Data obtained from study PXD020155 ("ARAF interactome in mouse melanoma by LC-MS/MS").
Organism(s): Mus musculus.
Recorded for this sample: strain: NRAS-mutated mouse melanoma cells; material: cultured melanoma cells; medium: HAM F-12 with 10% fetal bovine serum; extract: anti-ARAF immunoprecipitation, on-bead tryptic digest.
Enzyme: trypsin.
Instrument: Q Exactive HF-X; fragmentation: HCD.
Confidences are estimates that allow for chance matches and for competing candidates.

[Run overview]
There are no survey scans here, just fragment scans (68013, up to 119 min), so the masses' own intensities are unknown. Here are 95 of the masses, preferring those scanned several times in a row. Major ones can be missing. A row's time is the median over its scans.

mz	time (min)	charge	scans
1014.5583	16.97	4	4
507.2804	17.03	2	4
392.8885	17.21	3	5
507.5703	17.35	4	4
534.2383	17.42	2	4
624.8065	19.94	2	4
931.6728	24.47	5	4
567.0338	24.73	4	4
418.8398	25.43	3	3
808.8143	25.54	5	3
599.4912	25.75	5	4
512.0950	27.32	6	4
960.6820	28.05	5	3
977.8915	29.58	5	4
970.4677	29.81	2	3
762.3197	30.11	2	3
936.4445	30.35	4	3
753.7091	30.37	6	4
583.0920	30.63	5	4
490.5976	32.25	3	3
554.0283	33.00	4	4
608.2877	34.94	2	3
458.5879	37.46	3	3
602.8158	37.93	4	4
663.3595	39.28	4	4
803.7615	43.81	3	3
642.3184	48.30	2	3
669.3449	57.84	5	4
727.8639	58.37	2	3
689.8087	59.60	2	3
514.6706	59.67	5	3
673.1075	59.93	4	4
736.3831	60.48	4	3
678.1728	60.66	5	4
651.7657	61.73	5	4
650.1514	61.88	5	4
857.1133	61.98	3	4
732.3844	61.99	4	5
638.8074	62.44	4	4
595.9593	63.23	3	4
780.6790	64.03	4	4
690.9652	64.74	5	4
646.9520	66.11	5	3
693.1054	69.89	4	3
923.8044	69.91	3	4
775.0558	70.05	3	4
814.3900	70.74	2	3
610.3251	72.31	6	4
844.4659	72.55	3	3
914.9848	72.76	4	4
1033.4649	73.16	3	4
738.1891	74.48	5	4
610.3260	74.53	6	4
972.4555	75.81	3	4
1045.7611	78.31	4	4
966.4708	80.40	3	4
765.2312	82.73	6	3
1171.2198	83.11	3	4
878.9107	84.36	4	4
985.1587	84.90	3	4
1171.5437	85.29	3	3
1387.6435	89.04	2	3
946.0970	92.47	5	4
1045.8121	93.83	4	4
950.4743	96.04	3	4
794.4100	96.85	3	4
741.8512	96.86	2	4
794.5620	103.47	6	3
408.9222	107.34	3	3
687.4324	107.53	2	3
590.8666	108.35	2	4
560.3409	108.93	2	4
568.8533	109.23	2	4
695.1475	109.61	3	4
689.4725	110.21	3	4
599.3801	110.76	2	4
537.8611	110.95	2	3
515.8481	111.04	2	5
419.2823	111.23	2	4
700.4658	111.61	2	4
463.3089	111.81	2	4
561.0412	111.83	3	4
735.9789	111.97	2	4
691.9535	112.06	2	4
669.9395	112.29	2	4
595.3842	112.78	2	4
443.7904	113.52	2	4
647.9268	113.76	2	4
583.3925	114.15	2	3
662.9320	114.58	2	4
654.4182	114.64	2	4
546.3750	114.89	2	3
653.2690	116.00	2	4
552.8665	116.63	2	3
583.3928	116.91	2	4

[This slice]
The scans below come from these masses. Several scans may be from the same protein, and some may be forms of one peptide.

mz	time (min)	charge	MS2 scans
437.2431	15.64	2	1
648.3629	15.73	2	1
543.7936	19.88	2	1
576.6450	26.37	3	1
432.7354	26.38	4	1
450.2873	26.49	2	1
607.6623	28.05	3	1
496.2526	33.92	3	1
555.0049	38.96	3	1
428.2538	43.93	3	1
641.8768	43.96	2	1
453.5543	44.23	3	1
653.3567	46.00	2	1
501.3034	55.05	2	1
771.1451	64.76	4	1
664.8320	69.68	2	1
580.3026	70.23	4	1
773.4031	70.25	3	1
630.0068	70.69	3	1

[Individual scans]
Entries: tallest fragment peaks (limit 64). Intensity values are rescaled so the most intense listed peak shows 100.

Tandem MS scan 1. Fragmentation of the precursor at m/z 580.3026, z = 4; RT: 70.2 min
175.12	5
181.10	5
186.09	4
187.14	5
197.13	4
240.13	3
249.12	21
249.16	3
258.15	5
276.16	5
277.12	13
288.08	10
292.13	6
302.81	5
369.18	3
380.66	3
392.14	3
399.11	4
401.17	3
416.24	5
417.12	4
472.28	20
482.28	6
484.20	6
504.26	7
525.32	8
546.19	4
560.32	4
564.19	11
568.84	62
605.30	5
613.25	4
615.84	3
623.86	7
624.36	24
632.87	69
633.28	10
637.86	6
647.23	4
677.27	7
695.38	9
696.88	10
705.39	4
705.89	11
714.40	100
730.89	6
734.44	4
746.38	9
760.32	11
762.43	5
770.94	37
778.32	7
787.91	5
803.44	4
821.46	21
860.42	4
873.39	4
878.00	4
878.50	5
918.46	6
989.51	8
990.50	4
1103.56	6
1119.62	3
Sequence: FEDGDLTLYQSNAILRHLGR
Assignment confidence: 0.99
Runners-up: none close
From: Glutathione S-transferase P 1 (Gstp1, P19157) (or a close relative)
Peak labels: y12^2+ = 714.40, y11^2+ = 632.87, y10^2+ = 568.84, y13^2+ = 770.94, y11-NH3^2+ = 624.36, y14^2+ = 821.46, a2 = 249.12, b2 = 277.12, b7-H2O = 760.32, b5 = 564.19, y12-NH3^2+ = 705.89, internal-DGD = 288.08, y9^2+ = 525.32, y11-H2O^2+ = 623.86, b6 = 677.27, b7 = 778.32, y4 = 482.28, internal-YQ = 292.13, y13-NH3^2+ = 762.43, y1 = 175.12, y15^2+ M+1 = 878.50, y10-NH3^2+ = 560.32, y6-NH3 = 734.44, y12-H2O^2+ = 705.39, b8-H2O = 873.39, internal-EDGD = 417.12, b5-H2O = 546.19, y15^2+ = 878.00, b3 = 392.14
Probably mixed in: ARFEELNADLFRGTLDPVEK (4+, m/z 580.80): y2 = 276.16, y4 = 472.28, b4 = 504.26, b6 = 746.38, b7 = 860.42

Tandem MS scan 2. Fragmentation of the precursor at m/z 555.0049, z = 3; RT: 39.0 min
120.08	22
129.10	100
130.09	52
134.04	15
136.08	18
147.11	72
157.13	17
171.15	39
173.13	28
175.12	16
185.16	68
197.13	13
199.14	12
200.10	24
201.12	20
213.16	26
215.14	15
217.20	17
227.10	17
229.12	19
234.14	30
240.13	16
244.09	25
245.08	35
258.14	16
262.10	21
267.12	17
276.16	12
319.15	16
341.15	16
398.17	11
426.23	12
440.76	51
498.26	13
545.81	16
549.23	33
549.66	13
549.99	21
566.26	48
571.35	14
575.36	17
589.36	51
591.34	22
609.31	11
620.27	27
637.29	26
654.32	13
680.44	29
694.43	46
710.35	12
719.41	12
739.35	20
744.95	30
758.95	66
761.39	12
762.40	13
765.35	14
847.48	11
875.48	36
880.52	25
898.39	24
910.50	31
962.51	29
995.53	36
Sequence: TVGIRRQPGLVPLEK
Assignment confidence: 0.90
Runners-up: none close
From: Nuclear pore complex protein Nup98-Nup96 (Nup98, Q6PFD9)
Peak labels: y1-H2O = 129.10, y1 = 147.11, b14^2+ = 758.95, y1-NH3 = 130.09, b11^2+ = 589.36, b13^2+ = 694.43, y6-H2O = 680.44, a2 = 173.13, b2 = 201.12, b3 = 258.14, b3-H2O = 240.13, y2 = 276.16

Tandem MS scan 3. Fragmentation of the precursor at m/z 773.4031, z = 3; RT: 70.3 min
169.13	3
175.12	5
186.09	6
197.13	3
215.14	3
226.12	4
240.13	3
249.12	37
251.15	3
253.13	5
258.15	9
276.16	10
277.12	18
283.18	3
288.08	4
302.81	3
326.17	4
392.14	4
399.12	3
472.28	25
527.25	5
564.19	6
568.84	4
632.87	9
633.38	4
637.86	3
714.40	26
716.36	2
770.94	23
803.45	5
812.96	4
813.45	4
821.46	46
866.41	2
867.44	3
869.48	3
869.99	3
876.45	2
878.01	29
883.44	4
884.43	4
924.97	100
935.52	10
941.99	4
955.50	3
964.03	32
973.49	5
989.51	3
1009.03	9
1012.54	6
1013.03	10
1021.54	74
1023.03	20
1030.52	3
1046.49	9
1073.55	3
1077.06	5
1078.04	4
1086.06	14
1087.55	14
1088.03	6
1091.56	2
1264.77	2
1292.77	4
The same neutral mass as scan 1, at another charge and at about the same time. Recurring here: that scan's b5, y1, y10^2+, y11^2+, y12^2+, y13^2+, y14^2+ and y15^2+.
Sequence: FEDGDLTLYQSNAILRHLGR
Assignment confidence: 0.99
Runners-up: none close
From: Glutathione S-transferase P 1 (Gstp1, P19157) (or a close relative)
Peak labels: y18^2+ = 1021.54, y14^2+ = 821.46, a2 = 249.12, y17^2+ = 964.03, y15^2+ = 878.01, y12^2+ = 714.40, y13^2+ = 770.94, b2 = 277.12, y19^2+ = 1086.06, y16^2+ = 935.52, y18-NH3^2+ = 1013.03, y11^2+ = 632.87, y18-H2O^2+ = 1012.54, b5 = 564.19, y19-H2O^2+ = 1077.06, y1 = 175.12, b3 = 392.14, y10^2+ = 568.84, internal-DGD = 288.08, internal-LT-H2O = 197.13, internal-HL = 251.15, internal-LT = 215.14

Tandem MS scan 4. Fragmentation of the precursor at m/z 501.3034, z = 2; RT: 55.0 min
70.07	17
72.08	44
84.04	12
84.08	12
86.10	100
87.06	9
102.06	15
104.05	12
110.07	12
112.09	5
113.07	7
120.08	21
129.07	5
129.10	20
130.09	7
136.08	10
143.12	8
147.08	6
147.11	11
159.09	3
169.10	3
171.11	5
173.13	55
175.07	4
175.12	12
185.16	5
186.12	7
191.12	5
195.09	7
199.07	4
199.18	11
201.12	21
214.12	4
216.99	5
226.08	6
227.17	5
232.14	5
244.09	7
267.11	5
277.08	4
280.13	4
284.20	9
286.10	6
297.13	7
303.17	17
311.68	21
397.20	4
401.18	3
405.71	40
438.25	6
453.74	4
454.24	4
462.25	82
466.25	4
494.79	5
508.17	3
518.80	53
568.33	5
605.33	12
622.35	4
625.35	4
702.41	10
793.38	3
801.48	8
Sequence: SIVGGLLQSK
Assignment confidence: 0.90
Runners-up: none close
From: Nuclear pore complex protein Nup98-Nup96 (Nup98, Q6PFD9)
Peak labels: imm L/I = 86.10, a2 = 173.13, imm V = 72.08, b2 = 201.12, y1-H2O = 129.10, imm Q-NH3 = 84.04, imm K-NH3 = 84.08, y1 = 147.11, y7 = 702.41, internal-GLL = 284.20, y8 = 801.48, y1-NH3 = 130.09, internal-VGG = 214.12

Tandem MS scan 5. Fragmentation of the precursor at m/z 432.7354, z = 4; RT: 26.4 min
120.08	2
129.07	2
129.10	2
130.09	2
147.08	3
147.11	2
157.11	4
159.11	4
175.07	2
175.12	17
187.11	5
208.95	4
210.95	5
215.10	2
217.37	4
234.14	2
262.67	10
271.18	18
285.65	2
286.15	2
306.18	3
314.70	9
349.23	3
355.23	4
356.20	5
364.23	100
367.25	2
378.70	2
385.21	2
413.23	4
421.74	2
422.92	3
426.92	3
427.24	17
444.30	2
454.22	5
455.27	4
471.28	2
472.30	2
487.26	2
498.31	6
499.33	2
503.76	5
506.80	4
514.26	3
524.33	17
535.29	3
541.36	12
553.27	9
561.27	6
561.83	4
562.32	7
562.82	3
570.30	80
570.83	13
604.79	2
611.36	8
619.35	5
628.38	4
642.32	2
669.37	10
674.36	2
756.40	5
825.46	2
Sequence: REVEQIHREVAFSK
Assignment confidence: 0.90
Runners-up: none close
From: U3 small nucleolar RNA-associated protein 14 homolog A (Utp14a, Q640M1)
Peak labels: b4 = 514.26, y9-NH3^2+ = 535.29, y1-H2O = 129.10, imm F = 120.08, b2 = 286.15, y8^2+ = 487.26, y2 = 234.14, b3 = 385.21, b5 = 642.32, b11^2+ = 674.36, y1-NH3 = 130.09, y1 = 147.11

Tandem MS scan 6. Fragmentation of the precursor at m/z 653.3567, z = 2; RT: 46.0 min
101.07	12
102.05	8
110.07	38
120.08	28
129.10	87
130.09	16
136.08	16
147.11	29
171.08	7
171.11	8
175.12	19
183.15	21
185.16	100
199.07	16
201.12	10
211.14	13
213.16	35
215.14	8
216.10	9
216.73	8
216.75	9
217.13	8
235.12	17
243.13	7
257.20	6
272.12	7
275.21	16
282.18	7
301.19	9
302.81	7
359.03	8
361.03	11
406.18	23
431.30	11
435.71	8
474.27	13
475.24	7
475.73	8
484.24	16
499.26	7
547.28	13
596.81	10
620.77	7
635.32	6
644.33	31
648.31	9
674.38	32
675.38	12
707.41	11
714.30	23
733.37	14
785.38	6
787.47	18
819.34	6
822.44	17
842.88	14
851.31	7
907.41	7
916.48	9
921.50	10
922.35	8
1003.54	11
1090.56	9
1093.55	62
Sequence: LVGDVDFEGVKK
Assignment confidence: 0.99
Runners-up: none close
From: Bifunctional methylenetetrahydrofolate dehydrogenase/cyclohydrolase, mitochondrial (Mthfd2, P18155)
Peak labels: a2 = 185.16, y1-H2O = 129.10, y10 = 1093.55, b2 = 213.16, y1 = 147.11, imm F = 120.08, y7 = 822.44, y1-NH3 = 130.09, y2 = 275.21, y10^2+ = 547.28, y4 = 431.30, y6 = 707.41, y8 = 921.50, y11^2+ = 596.81, imm E = 102.05, internal-VGD = 272.12, y2-H2O = 257.20

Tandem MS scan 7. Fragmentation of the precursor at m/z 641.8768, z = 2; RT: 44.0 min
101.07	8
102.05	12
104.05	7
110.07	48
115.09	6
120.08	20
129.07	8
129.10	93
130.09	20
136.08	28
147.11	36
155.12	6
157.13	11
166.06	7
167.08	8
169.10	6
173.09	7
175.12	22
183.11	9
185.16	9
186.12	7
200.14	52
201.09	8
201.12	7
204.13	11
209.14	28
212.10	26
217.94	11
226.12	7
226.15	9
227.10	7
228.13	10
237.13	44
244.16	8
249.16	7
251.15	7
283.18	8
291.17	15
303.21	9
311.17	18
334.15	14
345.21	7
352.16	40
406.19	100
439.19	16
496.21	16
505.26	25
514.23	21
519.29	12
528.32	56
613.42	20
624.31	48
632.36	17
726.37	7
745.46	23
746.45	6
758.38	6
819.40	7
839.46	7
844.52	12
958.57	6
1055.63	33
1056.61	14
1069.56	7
Sequence: NLPNVIISEKR
Assignment confidence: 0.99
Runners-up: none close
From: U3 small nucleolar RNA-associated protein 14 homolog A (Utp14a, Q640M1) (or a close relative)
Peak labels: y9^2+ = 528.32, a2 = 200.14, y9 = 1055.63, y6 = 745.46, y1 = 175.12, internal-PNV = 311.17, y4 = 519.29, imm E = 102.05, y7 = 844.52, b2 = 228.13, y2 = 303.21, b7-H2O = 746.45, y8 = 958.57

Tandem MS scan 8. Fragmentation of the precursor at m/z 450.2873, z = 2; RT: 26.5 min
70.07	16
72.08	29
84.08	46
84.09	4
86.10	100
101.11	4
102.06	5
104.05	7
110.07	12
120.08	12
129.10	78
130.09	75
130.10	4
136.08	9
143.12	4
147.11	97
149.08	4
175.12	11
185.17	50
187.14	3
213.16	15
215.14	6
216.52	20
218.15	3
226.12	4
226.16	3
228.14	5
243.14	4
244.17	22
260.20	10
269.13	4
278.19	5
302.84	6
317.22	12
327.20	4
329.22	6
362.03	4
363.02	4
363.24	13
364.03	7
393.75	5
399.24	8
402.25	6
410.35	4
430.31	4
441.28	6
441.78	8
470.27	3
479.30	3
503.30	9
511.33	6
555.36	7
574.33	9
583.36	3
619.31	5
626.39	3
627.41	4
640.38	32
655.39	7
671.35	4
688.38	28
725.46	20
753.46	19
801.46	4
Sequence: IERAIGLK
Assignment confidence: 0.99
Runners-up: none close
From: Endothelial differentiation-related factor 1 (Edf1, Q9JMG1)
Peak labels: imm L/I = 86.10, y1 = 147.11, y1-H2O = 129.10, y1-NH3 = 130.09, imm K-NH3 = 84.08, b6 = 640.38, a7 = 725.46, b7 = 753.46, y3 = 317.22, y2 = 260.20, parent-NH3^2+ = 441.78, b3 = 399.24, a5 = 555.36, a2 = 215.14, y6^2+ = 329.22, parent-H2O^2+ = 441.28, imm E = 102.06, y7^2+ = 393.75, b2 = 243.14, y4 = 430.31, imm K = 101.11, b4 = 470.27, b5 = 583.36
Probably mixed in: VLNATVQR (2+, m/z 450.77): y1 = 175.12, b2 = 213.16, b3 = 327.20, y3 = 402.25, y4 = 503.30, y5 = 574.33, y6 = 688.38, y7 = 801.46

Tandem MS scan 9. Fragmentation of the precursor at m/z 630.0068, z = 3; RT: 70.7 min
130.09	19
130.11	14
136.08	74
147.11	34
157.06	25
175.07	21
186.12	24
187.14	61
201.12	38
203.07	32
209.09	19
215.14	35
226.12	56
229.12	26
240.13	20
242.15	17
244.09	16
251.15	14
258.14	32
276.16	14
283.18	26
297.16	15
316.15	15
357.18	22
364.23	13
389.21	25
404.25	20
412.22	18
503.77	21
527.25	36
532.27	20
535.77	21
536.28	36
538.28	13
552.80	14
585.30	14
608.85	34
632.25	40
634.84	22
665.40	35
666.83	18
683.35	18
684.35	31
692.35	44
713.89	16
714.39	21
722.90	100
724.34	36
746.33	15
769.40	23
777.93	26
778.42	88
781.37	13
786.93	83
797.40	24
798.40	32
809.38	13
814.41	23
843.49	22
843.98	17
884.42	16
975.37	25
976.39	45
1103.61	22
Sequence: SDIQDLLESVRLDKEK
Assignment confidence: 0.99
Runners-up: none close
From: Cytospin-A (Specc1l, Q2KN98)
Peak labels: y12^2+ = 722.90, y13-NH3^2+ = 778.42, y13^2+ = 786.93, y11^2+ = 665.40, y1 = 147.11, y10^2+ = 608.85, b14-NH3^2+ = 798.40, y2-H2O = 258.14, b2 = 203.07, y13-H2O^2+ = 777.93, y14^2+ = 843.49, y9 = 1103.61, internal-DIQ = 357.18, y12-NH3^2+ = 714.39, a2 = 175.07, y3 = 404.25, y1-NH3 = 130.09, y12-H2O^2+ = 713.89, b3 = 316.15, y2 = 276.16

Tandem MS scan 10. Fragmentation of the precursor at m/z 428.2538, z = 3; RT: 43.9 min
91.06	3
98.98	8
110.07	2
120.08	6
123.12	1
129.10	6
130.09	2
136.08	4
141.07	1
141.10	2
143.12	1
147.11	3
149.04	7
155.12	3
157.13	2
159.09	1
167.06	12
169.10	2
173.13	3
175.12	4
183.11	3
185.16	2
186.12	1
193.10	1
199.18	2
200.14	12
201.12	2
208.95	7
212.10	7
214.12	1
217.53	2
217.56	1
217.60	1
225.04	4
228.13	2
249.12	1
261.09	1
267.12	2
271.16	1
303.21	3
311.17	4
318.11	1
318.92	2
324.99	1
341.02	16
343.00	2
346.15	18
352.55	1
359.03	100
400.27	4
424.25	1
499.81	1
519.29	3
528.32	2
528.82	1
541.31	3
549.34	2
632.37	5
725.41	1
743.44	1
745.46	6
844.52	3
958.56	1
The same neutral mass as scan 7, in a different charge state and at about the same time. Shared peaks include scan 7's b2, y1, y2, y4, y6, y7 and y8.
Sequence: NLPNVIISEKR
Assignment confidence: 0.90
Runners-up: none close
From: U3 small nucleolar RNA-associated protein 14 homolog A (Utp14a, Q640M1) (or a close relative)
Peak labels: a2 = 200.14, y6 = 745.46, y5 = 632.37, y1 = 175.12, y4 = 519.29, y7 = 844.52, y2 = 303.21, b2 = 228.13, y8 = 958.56, y9^3+ = 352.55

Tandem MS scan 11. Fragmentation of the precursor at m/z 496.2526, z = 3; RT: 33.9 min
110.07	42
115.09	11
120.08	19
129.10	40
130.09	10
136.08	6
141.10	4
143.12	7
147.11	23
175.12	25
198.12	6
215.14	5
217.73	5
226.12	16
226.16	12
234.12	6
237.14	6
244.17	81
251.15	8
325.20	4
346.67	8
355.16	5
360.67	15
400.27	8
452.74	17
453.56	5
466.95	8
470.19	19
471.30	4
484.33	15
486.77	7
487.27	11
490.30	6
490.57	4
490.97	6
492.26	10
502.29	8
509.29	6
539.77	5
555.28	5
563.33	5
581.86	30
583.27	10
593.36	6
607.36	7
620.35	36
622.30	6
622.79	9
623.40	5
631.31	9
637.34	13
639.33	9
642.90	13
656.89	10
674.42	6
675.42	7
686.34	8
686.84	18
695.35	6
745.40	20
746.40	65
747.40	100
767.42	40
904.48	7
Sequence: PQEDIHFGYPRK
Assignment confidence: 0.85
Runners-up: PQEDIHFGYRPK (0.10)
The peaks leave doubt about the order of one residue pair.
From: Melan-A (Mlana, Q2TA50)
Peak labels, taking the likeliest candidate: imm H = 110.07, y6 = 767.42, y1-H2O = 129.10, y5 = 620.35, y1 = 147.11, imm F = 120.08, b4 = 470.19, y11-NH3^2+ = 686.84, y7^2+ = 452.74, b2 = 226.12, b6^2+ = 360.67, b5 = 583.27, y1-NH3 = 130.09, y10^2+ = 631.31, y11-H2O^2+ = 686.34, y3 = 400.27, y7 = 904.48, y8^2+ = 509.29, y11^2+ = 695.35, imm Y = 136.08, a2 = 198.12, y4 = 563.33, b3 = 355.16, parent-NH3^3+ = 490.57

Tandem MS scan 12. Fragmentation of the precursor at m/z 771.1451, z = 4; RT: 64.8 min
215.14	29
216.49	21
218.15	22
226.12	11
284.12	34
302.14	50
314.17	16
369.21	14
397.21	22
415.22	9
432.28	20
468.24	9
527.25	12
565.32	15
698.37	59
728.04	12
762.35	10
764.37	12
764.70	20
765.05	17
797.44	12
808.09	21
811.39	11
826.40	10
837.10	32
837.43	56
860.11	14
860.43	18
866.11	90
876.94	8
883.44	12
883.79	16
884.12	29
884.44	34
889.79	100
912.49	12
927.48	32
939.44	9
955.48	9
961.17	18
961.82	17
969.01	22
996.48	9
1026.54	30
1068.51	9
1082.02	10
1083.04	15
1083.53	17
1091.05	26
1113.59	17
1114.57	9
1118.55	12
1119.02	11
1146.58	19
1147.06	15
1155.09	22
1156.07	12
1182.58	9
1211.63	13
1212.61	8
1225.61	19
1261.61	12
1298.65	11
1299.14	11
Sequence: AETLASSLQEDLAHTRNDANRLQDTIAK
Assignment confidence: 0.99
Runners-up: none close
From: Cytospin-A (Specc1l, Q2KN98)
Peak labels: y24^3+ = 889.79, y23^3+ = 866.11, y22^3+ M+1 = 837.43, b3 = 302.14, b3-H2O = 284.12, b9-NH3 = 884.44, y25^3+ = 927.48, y22^3+ = 837.10, y18^2+ = 1026.54, b24^3+ = 884.12, internal-TL = 215.14, y19^2+ = 1091.05, y17^2+ = 969.01, b4-H2O = 397.21, y20^2+ = 1155.09, y2 = 218.15, y21^3+ = 808.09, y4 = 432.28, y20-NH3^2+ = 1146.58, y26^3+ = 961.17, y10^2+ = 565.32, y21^2+ = 1211.63, y16^2+ = 912.49, b9-H2O = 883.44, y23^2+ = 1298.65, b5-H2O = 468.24, b4 = 415.22, b26^3+ = 955.48, y15^2+ = 876.94

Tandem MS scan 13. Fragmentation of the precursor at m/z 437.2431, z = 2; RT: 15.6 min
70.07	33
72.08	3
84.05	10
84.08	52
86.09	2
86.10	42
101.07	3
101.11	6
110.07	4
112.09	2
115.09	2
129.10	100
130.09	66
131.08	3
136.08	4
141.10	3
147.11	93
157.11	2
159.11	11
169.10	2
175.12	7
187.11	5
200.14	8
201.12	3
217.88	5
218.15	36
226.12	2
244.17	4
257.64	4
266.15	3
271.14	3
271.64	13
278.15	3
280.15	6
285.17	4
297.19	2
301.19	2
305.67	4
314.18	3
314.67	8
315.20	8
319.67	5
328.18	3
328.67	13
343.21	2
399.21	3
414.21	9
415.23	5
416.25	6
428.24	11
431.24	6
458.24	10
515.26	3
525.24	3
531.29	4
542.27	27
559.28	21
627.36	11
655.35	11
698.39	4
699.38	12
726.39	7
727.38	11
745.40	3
Sequence: SVRDTPAK
Assignment confidence: 0.99
Runners-up: none close
From: Nucleophosmin (Npm1, Q61937)
Peak labels: y1-H2O = 129.10, y1 = 147.11, y1-NH3 = 130.09, imm K-NH3 = 84.08, y2 = 218.15, imm P = 70.07, b5 = 559.28, b6^2+ = 328.67, a7 = 699.38, b7 = 727.38, parent-H2O^2+ = 428.24, a2 = 159.11, b4 = 458.24, y3 = 315.20, y2-H2O = 200.14, y4 = 416.25, b5^2+ = 280.15, imm K = 101.11, b6-H2O^2+ = 319.67, b2 = 187.11, y5 = 531.29, imm V = 72.08, b5-H2O^2+ = 271.14, y2-NH3 = 201.12, imm R-NH3 = 112.09, b2-H2O = 169.10, y3-H2O = 297.19, b3 = 343.21

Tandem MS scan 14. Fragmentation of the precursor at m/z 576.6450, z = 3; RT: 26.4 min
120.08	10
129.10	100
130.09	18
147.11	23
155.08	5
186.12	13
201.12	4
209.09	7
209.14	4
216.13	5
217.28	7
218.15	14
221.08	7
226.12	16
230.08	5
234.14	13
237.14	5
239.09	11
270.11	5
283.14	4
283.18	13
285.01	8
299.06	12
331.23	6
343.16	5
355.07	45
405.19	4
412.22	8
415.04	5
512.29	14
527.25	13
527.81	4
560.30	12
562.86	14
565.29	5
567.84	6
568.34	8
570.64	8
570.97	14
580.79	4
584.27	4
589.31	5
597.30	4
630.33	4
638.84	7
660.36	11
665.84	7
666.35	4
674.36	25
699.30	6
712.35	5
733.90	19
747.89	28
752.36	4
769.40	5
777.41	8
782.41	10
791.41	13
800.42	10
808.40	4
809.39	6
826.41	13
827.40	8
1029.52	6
Same neutral mass as scan 5, in a different charge state and at about the same time. Recurring here: scan 5's b11^2+, y1 and y2.
Sequence: REVEQIHREVAFSK
Assignment confidence: 0.90
Runners-up: none close
From: U3 small nucleolar RNA-associated protein 14 homolog A (Utp14a, Q640M1)
Peak labels: y1-H2O = 129.10, b12^2+ = 747.89, b11^2+ = 674.36, y1 = 147.11, y1-NH3 = 130.09, parent-NH3^3+ = 570.97, b13^2+ = 791.41, y2 = 234.14, b13-H2O^2+ = 782.41, imm F = 120.08, y13-H2O^2+ = 777.41, parent-H2O^3+ = 570.64, b10^2+ = 638.84, b11-NH3^2+ = 665.84, y2-H2O = 216.13, b9^2+ = 589.31, b10-NH3^2+ = 630.33, b9-NH3^2+ = 580.79

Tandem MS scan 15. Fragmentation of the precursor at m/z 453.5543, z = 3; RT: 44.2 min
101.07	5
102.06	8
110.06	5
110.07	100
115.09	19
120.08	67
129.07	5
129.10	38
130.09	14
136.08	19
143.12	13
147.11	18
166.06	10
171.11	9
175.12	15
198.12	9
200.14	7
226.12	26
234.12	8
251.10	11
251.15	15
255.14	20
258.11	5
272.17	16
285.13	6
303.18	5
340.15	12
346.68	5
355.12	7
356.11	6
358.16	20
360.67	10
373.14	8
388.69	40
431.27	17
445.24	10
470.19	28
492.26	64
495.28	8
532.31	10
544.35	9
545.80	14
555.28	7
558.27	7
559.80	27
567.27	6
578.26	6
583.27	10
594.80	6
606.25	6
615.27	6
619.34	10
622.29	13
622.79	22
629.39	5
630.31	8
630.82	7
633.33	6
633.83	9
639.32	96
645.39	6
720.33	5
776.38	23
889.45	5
Relative to scan 11, this peptide measures about 128.09 Da lighter. Shared peaks include scan 11's b2, b4, b5 and b6^2+. Shifted by that mass, divided by the ion's charge: that scan's y3 to 272.17 (y2 here), y5 to 492.26 (y4 here), y6 to 639.32 (y5 here), y7 to 776.38 (y6 here), y7^2+ to 388.69 (y6^2+ here).
Sequence: PQEDIHFGYPR
Assignment confidence: 0.99
Runners-up: none close
From: Melan-A (Mlana, Q2TA50)
Peak labels: imm H = 110.07, y5 = 639.32, imm F = 120.08, y4 = 492.26, y6^2+ = 388.69, b4 = 470.19, b2 = 226.12, y6 = 776.38, y10-NH3^2+ = 622.79, y2-NH3 = 255.14, imm Y = 136.08, y2 = 272.17, y1 = 175.12, internal-IH = 251.15, y5-NH3 = 622.29, y7^2+ = 445.24, b5 = 583.27, b6^2+ = 360.67, a2 = 198.12, internal-QED = 373.14, imm E = 102.06, a5 = 555.28, y9-H2O^2+ = 558.27, internal-QED-H2O = 355.12, internal-HF = 285.13, y9^2+ = 567.27, b6 = 720.33, imm Q = 101.07, internal-QE = 258.11

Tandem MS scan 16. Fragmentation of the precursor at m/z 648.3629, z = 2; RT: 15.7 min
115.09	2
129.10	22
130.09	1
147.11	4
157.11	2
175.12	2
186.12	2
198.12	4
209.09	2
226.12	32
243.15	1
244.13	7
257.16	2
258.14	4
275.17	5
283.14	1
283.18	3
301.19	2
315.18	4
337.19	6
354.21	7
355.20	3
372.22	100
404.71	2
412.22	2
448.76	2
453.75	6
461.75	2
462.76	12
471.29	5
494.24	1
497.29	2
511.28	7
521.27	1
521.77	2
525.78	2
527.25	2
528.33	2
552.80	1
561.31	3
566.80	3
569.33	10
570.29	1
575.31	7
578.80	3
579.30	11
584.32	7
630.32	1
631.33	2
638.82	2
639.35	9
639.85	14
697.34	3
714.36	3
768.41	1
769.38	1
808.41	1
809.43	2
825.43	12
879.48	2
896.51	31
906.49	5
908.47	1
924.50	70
Sequence: RSAPGGGNKVPQK
Assignment confidence: 0.99
Runners-up: none close
From: Nucleophosmin (Npm1, Q61937)
Peak labels: y3 = 372.22, b10 = 924.50, internal-PQ = 226.12, a10 = 896.51, y1-H2O = 129.10, parent-NH3^2+ = 639.85, b9 = 825.43, b10^2+ = 462.76, y3-H2O = 354.21, b11^2+ = 511.28, b12^2+ = 575.31, b10-H2O^2+ = 453.75, y2 = 275.17, b10-H2O = 906.49, y4 = 471.29, y1 = 147.11, internal-PQ-CO = 198.12, b3 = 315.18, y2-NH3 = 258.14, b8 = 697.34, b12-NH3^2+ = 566.80, y3-NH3 = 355.20, b9-NH3^2+ = 404.71, y2-H2O = 257.16, b9-NH3 = 808.41, internal-NK = 243.15, y1-NH3 = 130.09, internal-APGG = 283.14

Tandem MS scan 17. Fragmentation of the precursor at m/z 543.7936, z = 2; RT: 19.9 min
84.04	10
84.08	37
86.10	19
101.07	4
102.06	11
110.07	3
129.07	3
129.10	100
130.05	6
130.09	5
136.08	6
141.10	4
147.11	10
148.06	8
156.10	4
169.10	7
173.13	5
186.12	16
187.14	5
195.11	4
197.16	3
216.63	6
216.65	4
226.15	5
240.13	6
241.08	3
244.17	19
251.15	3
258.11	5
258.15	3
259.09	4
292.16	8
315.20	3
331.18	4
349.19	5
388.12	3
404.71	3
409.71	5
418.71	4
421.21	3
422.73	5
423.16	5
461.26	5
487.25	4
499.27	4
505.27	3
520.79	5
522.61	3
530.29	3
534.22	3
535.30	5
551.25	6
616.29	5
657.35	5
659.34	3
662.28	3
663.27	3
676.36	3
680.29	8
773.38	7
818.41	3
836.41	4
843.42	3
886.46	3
Sequence: EQKEVQTPK
Assignment confidence: 0.30
Runners-up: none close
From: E3 ubiquitin-protein ligase HUWE1 (Huwe1, Q7TMY8), if the peptide is right
Peak labels: y1-H2O = 129.10, imm K-NH3 = 84.08, y2 = 244.17, a1 = 102.06, imm E-H2O = 84.04, y1 = 147.11, y1-NH3 = 130.09, b2 = 258.11, y2-H2O = 226.15, imm Q = 101.07, b2-NH3 = 241.08, b7 = 843.42

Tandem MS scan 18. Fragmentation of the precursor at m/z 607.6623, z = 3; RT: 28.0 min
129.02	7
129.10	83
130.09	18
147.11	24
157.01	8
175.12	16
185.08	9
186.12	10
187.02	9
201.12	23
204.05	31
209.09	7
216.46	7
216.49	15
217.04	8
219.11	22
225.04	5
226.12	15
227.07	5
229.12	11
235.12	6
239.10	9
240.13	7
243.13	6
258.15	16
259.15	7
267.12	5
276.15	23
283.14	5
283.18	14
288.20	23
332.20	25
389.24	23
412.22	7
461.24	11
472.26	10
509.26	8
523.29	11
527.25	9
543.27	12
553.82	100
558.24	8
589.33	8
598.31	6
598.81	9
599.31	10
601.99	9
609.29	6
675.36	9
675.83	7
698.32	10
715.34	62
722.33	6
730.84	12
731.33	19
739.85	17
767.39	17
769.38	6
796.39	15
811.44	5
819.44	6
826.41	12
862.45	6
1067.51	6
Sequence: RSLDQDPVVRTHEIR
Assignment confidence: 0.90
Runners-up: none close
From: Heat shock protein 105 kDa (Hsph1, Q61699)
Peak labels: y9^2+ = 553.82, b6 = 715.34, y2 = 288.20, b13^2+ = 767.39, y1 = 175.12, b4 = 472.26, parent-NH3^3+ = 601.99, y11^2+ = 675.36, y6 = 811.44

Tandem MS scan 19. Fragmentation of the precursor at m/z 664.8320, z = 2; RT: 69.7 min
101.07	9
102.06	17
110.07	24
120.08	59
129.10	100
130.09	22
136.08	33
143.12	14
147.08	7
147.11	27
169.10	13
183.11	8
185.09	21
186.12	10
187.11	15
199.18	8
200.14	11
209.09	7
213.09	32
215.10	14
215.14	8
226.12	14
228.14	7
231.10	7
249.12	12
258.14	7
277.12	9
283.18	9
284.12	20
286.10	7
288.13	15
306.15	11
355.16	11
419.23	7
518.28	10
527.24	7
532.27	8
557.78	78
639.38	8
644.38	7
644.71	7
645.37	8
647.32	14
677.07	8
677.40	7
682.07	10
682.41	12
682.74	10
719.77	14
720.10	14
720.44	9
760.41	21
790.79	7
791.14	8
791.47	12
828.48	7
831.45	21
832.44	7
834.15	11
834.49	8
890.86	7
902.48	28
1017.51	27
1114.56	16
Sequence: VDPDAALEELEK
Assignment confidence: 0.99
Runners-up: none close
From: U3 small nucleolar RNA-associated protein 14 homolog A (Utp14a, Q640M1)
Peak labels: y1-H2O = 129.10, y10^2+ = 557.78, y8 = 902.48, y1 = 147.11, y9 = 1017.51, y1-NH3 = 130.09, y6 = 760.41, y7 = 831.45, internal-PDA = 284.12, imm E = 102.06, y10 = 1114.56, a2 = 187.11, y5 = 647.32, b2 = 215.10, internal-PDAA = 355.16, y4 = 518.28, y2-H2O = 258.14

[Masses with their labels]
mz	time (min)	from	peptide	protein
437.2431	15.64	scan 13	SVRDTPAK	Npm1
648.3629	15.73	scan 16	RSAPGGGNKVPQK	Npm1
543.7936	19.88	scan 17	EQKEVQTPK (only a guess)	Huwe1, if the peptide is right
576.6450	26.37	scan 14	REVEQIHREVAFSK	Utp14a
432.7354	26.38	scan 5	REVEQIHREVAFSK	Utp14a
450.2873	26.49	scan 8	IERAIGLK	Edf1
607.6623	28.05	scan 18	RSLDQDPVVRTHEIR	Hsph1
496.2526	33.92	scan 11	PQEDIHFGYPRK	Mlana
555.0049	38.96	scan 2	TVGIRRQPGLVPLEK	Nup98
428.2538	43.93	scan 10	NLPNVIISEKR	Utp14a (or a close relative)
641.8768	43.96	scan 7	NLPNVIISEKR	Utp14a (or a close relative)
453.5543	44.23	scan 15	PQEDIHFGYPR	Mlana
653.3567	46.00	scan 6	LVGDVDFEGVKK	Mthfd2
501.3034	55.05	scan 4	SIVGGLLQSK	Nup98
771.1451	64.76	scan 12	AETLASSLQEDLAHTRNDANRLQDTIAK	Specc1l
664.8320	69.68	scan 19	VDPDAALEELEK	Utp14a
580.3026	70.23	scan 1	FEDGDLTLYQSNAILRHLGR	Gstp1 (or a close relative)
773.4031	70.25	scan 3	FEDGDLTLYQSNAILRHLGR	Gstp1 (or a close relative)
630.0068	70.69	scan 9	SDIQDLLESVRLDKEK	Specc1l

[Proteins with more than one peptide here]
- Scans 2 and 4: 2 peptides of Nuclear pore complex protein Nup98-Nup96 (Nup98, Q6PFD9). These scans cover residues 1042-1051 and 1107-1121 of its 1816 residues.
- Scans 5, 7, 10, 14 and 19: 3 peptides of U3 small nucleolar RNA-associated protein 14 homolog A (Utp14a, Q640M1). These scans cover residues 123-136, 274-285 and 660-670 of its 767 residues. 1 of the peptides could also come from a close relative.
- Scans 9 and 12: 2 peptides of Cytospin-A (Specc1l, Q2KN98). These scans cover residues 604-647 of its 1118 residues.
- Scans 11 and 15: 2 peptides of Melan-A (Mlana, Q2TA50). These scans cover residues 2-13 of its 113 residues.
- Scans 13 and 16: 2 peptides of Nucleophosmin (Npm1, Q61937). These scans cover residues 142-154 and 194-201 of its 292 residues.